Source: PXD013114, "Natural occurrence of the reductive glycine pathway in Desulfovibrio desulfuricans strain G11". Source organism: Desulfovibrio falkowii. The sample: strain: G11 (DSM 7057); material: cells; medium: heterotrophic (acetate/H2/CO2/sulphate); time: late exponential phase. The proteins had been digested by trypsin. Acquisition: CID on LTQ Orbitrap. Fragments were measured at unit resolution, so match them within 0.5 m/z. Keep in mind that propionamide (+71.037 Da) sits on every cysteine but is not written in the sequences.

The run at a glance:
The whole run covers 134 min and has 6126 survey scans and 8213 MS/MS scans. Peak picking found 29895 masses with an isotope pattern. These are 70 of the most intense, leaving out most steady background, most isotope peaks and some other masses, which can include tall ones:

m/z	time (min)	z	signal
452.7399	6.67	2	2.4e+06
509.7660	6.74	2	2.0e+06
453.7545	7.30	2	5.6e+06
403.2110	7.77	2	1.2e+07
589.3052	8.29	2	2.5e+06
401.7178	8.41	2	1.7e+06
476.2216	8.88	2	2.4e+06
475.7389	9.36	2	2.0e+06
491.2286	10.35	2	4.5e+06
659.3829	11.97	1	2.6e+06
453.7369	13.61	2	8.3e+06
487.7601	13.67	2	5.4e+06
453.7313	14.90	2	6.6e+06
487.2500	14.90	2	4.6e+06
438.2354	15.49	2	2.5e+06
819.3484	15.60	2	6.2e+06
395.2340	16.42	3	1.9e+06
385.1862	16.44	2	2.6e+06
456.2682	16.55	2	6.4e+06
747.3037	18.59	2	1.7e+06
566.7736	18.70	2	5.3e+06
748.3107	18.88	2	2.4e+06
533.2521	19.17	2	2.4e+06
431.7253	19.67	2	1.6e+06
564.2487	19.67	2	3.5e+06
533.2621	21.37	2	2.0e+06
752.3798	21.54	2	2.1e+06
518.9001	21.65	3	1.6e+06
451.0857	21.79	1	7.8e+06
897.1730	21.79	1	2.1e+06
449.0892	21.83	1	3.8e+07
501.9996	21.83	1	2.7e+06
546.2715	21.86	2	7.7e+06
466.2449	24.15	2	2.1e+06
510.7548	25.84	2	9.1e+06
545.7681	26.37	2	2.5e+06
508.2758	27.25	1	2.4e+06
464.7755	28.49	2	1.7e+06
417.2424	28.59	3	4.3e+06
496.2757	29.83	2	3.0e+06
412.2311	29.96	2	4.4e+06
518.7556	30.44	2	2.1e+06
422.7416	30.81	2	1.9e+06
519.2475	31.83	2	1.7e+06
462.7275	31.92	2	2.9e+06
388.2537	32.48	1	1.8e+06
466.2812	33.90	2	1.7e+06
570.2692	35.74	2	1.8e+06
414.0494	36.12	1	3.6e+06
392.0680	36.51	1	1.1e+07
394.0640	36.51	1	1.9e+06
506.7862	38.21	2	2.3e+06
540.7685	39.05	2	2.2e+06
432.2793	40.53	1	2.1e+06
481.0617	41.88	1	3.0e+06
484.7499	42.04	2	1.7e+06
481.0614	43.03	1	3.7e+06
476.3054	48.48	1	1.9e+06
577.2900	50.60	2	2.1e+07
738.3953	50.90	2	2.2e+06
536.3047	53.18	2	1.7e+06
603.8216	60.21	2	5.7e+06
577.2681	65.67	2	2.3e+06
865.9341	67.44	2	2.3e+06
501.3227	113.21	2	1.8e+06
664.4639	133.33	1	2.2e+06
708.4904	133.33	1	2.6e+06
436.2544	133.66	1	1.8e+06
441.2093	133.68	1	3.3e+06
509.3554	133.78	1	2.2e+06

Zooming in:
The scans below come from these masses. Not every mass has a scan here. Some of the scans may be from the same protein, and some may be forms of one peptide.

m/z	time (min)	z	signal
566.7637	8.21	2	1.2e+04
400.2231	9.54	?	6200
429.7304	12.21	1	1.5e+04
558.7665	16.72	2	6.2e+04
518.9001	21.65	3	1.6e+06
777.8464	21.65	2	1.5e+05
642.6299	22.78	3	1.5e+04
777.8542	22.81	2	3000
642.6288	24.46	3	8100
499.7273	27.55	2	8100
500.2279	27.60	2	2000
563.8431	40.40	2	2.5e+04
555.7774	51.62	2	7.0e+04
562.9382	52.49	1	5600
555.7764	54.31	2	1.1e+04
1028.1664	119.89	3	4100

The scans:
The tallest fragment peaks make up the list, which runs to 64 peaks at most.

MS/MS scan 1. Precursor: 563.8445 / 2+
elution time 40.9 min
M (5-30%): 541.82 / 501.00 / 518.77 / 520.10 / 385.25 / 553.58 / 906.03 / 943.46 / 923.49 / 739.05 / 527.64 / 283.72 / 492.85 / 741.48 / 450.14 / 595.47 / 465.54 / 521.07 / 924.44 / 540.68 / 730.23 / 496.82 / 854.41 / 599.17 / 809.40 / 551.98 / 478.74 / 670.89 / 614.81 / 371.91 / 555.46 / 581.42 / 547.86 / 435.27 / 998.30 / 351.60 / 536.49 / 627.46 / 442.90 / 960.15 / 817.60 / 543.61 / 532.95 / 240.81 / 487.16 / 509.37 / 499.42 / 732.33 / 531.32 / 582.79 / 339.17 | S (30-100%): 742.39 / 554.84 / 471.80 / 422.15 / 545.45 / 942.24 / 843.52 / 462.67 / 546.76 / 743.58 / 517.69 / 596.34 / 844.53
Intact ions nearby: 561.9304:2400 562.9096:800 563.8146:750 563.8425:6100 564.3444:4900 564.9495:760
Assigned peaks:
742.39 → y7
371.91 → y7++
843.52 → y8
422.15 → y8++
942.24 → y9
471.80 → y9++
385.25 → b4
923.49 → b9
554.84 → precursor-H2O++
743.58 → y7 iso1
844.53 → y8 iso1
924.44 → b9 iso1
Proposed peptide: ALVTPKEALGK - almost certain, 99%
From: Adenylyl-sulfate reductase subunit beta (aprB, A0ABQ0E4E0)

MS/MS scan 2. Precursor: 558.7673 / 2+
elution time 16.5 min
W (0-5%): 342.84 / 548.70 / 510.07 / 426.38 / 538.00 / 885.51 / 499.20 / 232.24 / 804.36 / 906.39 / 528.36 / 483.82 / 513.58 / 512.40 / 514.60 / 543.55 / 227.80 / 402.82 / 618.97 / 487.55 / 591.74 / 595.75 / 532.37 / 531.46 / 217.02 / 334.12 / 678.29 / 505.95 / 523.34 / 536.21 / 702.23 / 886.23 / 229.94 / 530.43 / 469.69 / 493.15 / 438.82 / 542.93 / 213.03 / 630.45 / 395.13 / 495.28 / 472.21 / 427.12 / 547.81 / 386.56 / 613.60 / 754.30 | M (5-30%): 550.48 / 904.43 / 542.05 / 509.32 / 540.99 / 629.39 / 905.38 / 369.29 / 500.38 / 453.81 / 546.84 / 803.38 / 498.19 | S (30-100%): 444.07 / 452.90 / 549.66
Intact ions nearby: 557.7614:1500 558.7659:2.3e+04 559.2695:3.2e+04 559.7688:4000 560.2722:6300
Assigned peaks:
232.24 → y2
369.29 → y3
629.39 → y5
803.38 → y6
904.43 → y7
452.90 → y7++
509.32 → y8++
885.51 → b7
549.66 → precursor-H2O++
630.45 → y5 iso1
804.36 → y6 iso1
905.38 → y7 iso1
Proposed peptide: VLTCMEHGR - almost certain, 99%
From: Adenylyl-sulfate reductase subunit beta (aprB, A0ABQ0E4E0)

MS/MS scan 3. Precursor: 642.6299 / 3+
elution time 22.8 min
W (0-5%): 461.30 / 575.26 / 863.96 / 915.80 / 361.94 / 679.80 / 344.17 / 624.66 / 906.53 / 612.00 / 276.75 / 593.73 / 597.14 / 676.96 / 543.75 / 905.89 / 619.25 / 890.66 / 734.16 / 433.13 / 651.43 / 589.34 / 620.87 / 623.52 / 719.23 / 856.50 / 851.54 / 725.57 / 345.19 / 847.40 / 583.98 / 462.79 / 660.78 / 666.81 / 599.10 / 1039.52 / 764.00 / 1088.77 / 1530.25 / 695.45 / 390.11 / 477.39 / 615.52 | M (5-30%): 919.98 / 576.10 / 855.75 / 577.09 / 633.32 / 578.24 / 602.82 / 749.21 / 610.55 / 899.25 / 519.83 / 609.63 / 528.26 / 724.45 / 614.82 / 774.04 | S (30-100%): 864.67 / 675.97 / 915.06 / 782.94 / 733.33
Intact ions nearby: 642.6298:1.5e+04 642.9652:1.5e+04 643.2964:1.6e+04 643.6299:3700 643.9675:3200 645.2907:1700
Assigned peaks:
390.11 → y4
749.21 → y7
519.83 → y9++
675.97 → y12++
733.33 → y13++
782.94 → y14++
864.67 → y15++
915.06 → y16++
361.94 → b3
461.30 → b4
576.10 → b5
589.34 → b10++
855.75 → y15-NH3++ or y15-H2O++
Proposed peptide: PTYVDPSKCDGCKGGEK - almost certain, 99%
From: Adenylyl-sulfate reductase subunit beta (aprB, A0ABQ0E4E0)

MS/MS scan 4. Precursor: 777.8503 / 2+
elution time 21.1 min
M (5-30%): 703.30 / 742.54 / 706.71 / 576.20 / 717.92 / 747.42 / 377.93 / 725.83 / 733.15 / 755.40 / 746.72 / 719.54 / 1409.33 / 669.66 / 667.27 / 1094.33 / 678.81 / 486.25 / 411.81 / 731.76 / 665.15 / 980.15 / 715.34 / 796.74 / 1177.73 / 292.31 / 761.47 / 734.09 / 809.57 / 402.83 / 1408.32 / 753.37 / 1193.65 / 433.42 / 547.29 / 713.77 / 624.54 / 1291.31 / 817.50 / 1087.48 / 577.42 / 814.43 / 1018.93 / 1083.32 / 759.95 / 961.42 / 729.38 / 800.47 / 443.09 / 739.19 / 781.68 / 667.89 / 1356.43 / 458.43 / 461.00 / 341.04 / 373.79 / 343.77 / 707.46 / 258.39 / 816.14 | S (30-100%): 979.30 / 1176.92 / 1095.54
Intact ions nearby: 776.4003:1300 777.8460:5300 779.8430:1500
Against scan 3, this peptide measures about 371.18 Da lighter. Shared peaks include scan 3's b4 and b5. Shifted by that mass, divided by the ion's charge: scan 3's y7 to 377.93 (y3 here), y15++ to 678.81 (y11++ here), y16++ to 729.38 (y12++ here).
Assigned peaks:
377.93 → y3
667.27 → y5
979.30 → y8
1094.33 → y9
1356.43 → y11
678.81 → y11++
729.38 → y12++
461.00 → b4
576.20 → b5
961.42 → y8-H2O
669.66 → y11-H2O++
443.09 → b4-H2O
980.15 → y8 iso1
Proposed peptide: PTYVDPSKCDGCK - almost certain, 99%
From: Adenylyl-sulfate reductase subunit beta (aprB, A0ABQ0E4E0)

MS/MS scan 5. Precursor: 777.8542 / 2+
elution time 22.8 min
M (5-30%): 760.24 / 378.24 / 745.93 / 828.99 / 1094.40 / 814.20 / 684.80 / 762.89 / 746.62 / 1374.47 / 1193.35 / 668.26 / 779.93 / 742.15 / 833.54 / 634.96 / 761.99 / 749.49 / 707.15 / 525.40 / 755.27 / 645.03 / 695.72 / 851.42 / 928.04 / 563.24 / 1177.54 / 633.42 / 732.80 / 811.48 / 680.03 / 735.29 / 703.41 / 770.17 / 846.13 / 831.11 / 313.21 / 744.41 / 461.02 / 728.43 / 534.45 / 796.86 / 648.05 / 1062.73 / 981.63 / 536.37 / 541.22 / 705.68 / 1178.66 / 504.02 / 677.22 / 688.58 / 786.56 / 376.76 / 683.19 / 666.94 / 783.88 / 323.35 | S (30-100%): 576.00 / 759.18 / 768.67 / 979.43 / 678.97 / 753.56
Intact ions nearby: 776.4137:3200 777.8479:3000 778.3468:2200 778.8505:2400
Same precursor as scan 4, but 2 min later. The peaks in common include that scan's b4, b5, y3, y5, y8, y9 and y11++.
Assigned peaks:
378.24 → y3
666.94 → y5
979.43 → y8
1094.40 → y9
1193.35 → y10
678.97 → y11++
461.02 → b4
576.00 → b5
1177.54 → b10
742.15 → b7-H2O
768.67 → precursor-H2O++
1178.66 → b10 iso1
Proposed peptide: PTYVDPSKCDGCK - highly likely, 90%
From: Adenylyl-sulfate reductase subunit beta (aprB, A0ABQ0E4E0)

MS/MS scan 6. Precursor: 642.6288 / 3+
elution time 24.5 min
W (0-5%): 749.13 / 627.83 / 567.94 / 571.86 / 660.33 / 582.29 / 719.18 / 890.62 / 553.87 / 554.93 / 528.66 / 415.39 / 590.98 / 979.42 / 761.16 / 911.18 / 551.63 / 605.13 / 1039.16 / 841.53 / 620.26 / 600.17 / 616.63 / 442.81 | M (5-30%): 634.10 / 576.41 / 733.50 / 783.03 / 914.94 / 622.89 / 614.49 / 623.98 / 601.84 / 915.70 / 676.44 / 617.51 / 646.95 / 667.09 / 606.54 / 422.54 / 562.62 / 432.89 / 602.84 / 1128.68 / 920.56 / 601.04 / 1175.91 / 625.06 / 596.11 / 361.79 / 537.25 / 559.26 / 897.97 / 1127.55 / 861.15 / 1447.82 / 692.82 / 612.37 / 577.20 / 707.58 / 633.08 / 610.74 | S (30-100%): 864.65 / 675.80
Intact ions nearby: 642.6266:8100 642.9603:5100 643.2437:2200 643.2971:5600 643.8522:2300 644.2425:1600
The same precursor as scan 3, but 2 min later. The peaks in common include that scan's b5, y12++, y13++, y14++, y15++ and y16++.
Assigned peaks:
432.89 → y8++
675.80 → y12++
733.50 → y13++
783.03 → y14++
864.65 → y15++
914.94 → y16++
576.41 → b5
890.62 → b16++
667.09 → y12-H2O++
Proposed peptide: PTYVDPSKCDGCKGGEK - almost certain, 99%
From: Adenylyl-sulfate reductase subunit beta (aprB, A0ABQ0E4E0)

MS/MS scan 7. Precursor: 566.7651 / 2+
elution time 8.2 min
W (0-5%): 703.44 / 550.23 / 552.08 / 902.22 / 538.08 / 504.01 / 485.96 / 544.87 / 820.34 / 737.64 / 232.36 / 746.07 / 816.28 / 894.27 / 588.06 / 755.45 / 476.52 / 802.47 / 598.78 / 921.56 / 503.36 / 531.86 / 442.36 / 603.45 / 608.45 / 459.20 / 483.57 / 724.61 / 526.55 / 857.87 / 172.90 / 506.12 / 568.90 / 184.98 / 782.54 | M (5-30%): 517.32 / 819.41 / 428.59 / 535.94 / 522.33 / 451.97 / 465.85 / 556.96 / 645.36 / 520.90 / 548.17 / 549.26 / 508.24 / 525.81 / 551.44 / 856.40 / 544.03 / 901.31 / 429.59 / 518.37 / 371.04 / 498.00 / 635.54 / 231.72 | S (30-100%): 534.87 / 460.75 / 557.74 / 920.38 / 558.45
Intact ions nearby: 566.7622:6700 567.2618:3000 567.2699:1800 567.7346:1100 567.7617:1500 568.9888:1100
Relative to scan 2, this peptide measures about 16.00 Da heavier. Recurring here: that scan's y2. Shifted by that mass, divided by the ion's charge: that scan's b7 to 901.31, y5 to 645.36, y6 to 819.41, y7 to 920.38, y7++ to 460.75.
Assigned peaks:
232.36 → y2
645.36 → y5
819.41 → y6
920.38 → y7
460.75 → y7++
517.32 → y8++
901.31 → b7
508.24 → y8-H2O++
557.74 → precursor-H2O++
820.34 → y6 iso1
902.22 → b7 iso1
921.56 → y7 iso1
Proposed peptide: VLTCM[Oxidation]EHGR - almost certain, 99%
From: Adenylyl-sulfate reductase subunit beta (aprB, A0ABQ0E4E0)

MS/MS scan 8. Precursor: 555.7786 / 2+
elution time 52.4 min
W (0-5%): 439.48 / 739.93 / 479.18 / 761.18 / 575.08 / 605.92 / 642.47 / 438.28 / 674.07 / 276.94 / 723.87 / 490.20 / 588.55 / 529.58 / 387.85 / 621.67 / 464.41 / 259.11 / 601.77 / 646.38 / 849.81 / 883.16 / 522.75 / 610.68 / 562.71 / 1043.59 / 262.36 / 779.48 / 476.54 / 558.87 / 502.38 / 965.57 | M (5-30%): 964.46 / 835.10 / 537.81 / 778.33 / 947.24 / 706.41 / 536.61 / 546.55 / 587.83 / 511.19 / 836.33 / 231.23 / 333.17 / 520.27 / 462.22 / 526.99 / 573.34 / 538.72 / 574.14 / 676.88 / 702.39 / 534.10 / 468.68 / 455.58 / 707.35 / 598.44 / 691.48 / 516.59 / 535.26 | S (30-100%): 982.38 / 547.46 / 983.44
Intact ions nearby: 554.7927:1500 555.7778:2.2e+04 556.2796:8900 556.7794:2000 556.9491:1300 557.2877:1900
Assigned peaks:
333.17 → y3
462.22 → y4
706.41 → y6
835.10 → y7
982.38 → y8
778.33 → b6
964.46 → b8
259.11 → b2-NH3
947.24 → b8-NH3
546.55 → precursor-H2O++
707.35 → y6 iso1
779.48 → b6 iso1
983.44 → y8 iso1
Proposed peptide: KFEMLEADK - almost certain, 99%
From: Adenylyl-sulfate reductase subunit beta (aprB, A0ABQ0E4E0)

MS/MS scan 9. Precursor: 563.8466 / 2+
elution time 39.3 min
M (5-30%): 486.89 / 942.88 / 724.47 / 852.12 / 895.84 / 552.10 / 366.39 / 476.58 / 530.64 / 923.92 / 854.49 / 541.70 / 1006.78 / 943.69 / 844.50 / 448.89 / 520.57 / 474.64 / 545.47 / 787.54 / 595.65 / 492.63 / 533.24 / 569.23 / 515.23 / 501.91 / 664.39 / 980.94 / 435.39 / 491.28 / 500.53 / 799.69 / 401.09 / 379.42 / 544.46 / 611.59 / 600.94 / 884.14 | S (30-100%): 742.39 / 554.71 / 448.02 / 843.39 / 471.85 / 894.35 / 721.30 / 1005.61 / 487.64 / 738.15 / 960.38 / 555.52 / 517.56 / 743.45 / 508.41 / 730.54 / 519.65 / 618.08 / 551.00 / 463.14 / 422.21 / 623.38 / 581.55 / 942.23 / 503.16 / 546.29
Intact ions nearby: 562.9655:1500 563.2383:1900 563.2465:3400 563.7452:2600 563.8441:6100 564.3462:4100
The same precursor as scan 1, but 2 min earlier. Shared peaks include that scan's y7, y8, y8++, y9 and y9++.
Assigned peaks:
742.39 → y7
843.39 → y8
422.21 → y8++
942.23 → y9
471.85 → y9++
554.71 → precursor-H2O++
743.45 → y7 iso1
844.50 → y8 iso1
Proposed peptide: ALVTPKEALGK - highly likely, 95%
From: Adenylyl-sulfate reductase subunit beta (aprB, A0ABQ0E4E0)

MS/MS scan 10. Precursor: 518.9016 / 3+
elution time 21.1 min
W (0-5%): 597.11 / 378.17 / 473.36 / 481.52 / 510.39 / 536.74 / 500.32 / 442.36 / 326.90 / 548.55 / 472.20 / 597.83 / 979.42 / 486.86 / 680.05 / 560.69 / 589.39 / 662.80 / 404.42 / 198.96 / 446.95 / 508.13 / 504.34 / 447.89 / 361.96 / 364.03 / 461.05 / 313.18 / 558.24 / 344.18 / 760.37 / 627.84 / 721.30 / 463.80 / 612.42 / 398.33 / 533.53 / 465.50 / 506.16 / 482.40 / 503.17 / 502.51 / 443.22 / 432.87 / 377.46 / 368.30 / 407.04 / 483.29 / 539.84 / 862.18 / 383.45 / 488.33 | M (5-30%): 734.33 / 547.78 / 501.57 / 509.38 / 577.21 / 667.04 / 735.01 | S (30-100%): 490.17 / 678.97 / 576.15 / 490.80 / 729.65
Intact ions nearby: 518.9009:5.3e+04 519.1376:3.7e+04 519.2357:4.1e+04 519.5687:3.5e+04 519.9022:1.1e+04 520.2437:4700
The same neutral mass as scan 4, at another charge and at about the same time. Recurring here: that scan's b4, b5, y3, y8, y11++ and y12++.
Assigned peaks:
378.17 → y3
979.42 → y8
490.17 → y8++
547.78 → y9++
678.97 → y11++
729.65 → y12++
198.96 → b2
461.05 → b4
576.15 → b5
589.39 → b10++
577.21 → b5 iso1
Proposed peptide: PTYVDPSKCDGCK - almost certain, 99%
From: Adenylyl-sulfate reductase subunit beta (aprB, A0ABQ0E4E0)

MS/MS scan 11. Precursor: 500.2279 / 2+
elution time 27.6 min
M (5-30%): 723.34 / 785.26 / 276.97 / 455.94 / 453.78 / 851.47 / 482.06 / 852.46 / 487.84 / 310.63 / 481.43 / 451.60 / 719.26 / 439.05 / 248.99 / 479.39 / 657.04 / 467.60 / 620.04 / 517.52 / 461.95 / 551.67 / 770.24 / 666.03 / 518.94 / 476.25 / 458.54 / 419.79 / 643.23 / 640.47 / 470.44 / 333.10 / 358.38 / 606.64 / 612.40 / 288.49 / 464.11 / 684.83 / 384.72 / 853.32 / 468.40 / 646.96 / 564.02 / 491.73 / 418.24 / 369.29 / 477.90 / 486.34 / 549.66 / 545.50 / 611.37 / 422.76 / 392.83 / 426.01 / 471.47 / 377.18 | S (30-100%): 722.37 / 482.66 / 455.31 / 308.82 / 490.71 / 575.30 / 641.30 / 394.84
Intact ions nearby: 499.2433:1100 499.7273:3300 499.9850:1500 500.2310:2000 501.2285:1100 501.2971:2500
Assigned peaks:
333.10 → y3
575.30 → y5
288.49 → y5++
722.37 → y6
851.47 → y7
276.97 → b2
719.26 → b6-H2O
490.71 → precursor-H2O++
723.34 → y6 iso1
Proposed peptide: FEM[Oxidation]LEADK selected as M+1 - almost certain, 99%
From: Adenylyl-sulfate reductase subunit beta (aprB, A0ABQ0E4E0)

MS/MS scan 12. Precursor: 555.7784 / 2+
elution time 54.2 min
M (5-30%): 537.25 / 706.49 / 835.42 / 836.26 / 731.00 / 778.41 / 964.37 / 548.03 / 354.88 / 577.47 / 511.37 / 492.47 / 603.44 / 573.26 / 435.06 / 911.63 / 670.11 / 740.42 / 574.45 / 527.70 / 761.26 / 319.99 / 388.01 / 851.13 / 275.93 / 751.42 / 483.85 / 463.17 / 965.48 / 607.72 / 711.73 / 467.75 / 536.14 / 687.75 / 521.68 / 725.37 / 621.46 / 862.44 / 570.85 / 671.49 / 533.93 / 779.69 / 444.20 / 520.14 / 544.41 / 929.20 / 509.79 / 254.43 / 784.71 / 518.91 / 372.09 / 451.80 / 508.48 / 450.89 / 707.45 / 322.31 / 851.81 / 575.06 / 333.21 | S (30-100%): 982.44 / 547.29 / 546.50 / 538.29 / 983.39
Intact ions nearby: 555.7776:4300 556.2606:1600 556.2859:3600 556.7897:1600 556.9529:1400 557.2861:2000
The same precursor as scan 8, but 2 min later. Shared peaks include that scan's b6, y3, y6, y7 and y8.
Assigned peaks:
333.21 → y3
706.49 → y6
835.42 → y7
982.44 → y8
536.14 → b4
778.41 → b6
444.20 → y4-H2O
546.50 → precursor-H2O++
707.45 → y6 iso1
983.39 → y8 iso1
Proposed peptide: KFEMLEADK - almost certain, 99%
From: Adenylyl-sulfate reductase subunit beta (aprB, A0ABQ0E4E0)

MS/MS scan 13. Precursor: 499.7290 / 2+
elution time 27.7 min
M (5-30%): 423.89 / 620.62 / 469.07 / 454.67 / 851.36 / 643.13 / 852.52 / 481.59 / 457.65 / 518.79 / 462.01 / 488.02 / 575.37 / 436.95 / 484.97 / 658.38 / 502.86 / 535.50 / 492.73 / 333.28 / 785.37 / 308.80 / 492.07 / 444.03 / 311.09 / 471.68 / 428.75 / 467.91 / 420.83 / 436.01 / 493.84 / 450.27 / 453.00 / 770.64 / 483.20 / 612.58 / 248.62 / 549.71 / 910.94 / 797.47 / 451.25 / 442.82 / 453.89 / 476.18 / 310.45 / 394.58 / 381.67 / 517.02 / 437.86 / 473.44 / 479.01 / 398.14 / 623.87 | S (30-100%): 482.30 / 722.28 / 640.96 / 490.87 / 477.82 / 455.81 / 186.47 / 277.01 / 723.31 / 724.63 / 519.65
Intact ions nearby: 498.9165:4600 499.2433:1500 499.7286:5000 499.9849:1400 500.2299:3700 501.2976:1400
Assigned peaks:
333.28 → y3
462.01 → y4
575.37 → y5
722.28 → y6
851.36 → y7
277.01 → b2
490.87 → precursor-H2O++
723.31 → y6 iso1
Proposed peptide: FEM[Oxidation]LEADK - almost certain, 99%
From: Adenylyl-sulfate reductase subunit beta (aprB, A0ABQ0E4E0)

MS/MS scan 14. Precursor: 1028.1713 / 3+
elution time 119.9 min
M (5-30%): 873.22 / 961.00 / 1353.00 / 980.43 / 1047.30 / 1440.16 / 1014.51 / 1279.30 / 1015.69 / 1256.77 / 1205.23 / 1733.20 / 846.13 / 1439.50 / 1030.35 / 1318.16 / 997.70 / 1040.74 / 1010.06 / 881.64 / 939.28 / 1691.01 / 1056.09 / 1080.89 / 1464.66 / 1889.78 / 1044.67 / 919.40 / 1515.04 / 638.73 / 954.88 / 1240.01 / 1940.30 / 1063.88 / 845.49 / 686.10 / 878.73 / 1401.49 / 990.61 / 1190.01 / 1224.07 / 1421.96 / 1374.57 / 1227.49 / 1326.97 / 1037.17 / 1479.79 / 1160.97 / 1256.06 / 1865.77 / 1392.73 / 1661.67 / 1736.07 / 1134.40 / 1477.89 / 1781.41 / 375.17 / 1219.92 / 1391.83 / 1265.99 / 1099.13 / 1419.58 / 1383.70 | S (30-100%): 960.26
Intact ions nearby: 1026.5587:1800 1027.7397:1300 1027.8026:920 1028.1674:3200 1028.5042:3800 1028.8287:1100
Assigned peaks:
1464.66 → y13
1691.01 → y15
846.13 → y15++
919.40 → y16++
1134.40 → y20++
1326.97 → y24++
1440.16 → y26++
960.26 → y26+++
686.10 → b7
980.43 → b19++
1044.67 → b20++
1353.00 → b25++
1318.16 → y24-H2O++
1227.49 → b12-NH3
1374.57 → b13-NH3
Proposed peptide: TTPEGSIKPFEGFPEGGNIEDELLFTEK selected as M+1 - highly likely, 90%
From: Adenylyl-sulfate reductase subunit beta (aprB, A0ABQ0E4E0)

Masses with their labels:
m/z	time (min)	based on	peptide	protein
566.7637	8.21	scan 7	VLTCM[Oxidation]EHGR	aprB
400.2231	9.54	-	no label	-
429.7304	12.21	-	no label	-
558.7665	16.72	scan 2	VLTCMEHGR	aprB
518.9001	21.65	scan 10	PTYVDPSKCDGCK	aprB
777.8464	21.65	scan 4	PTYVDPSKCDGCK	aprB
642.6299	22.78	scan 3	PTYVDPSKCDGCKGGEK	aprB
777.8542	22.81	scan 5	PTYVDPSKCDGCK	aprB
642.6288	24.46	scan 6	PTYVDPSKCDGCKGGEK	aprB
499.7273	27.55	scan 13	FEM[Oxidation]LEADK	aprB
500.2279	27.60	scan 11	FEM[Oxidation]LEADK selected as M+1	aprB
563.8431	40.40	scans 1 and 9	ALVTPKEALGK	aprB
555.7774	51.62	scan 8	KFEMLEADK	aprB
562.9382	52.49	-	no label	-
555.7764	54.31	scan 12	KFEMLEADK	aprB
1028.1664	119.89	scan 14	TTPEGSIKPFEGFPEGGNIEDELLFTEK selected as M+1	aprB

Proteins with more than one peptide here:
- Scans 1, 2, 3, 4, 5, 6, 7, 8, 9, 10, 11, 12, 13 and 14: 7 peptides of Adenylyl-sulfate reductase subunit beta (aprB, A0ABQ0E4E0). These scans cover residues 2-18 and 106-162 of its 162 residues.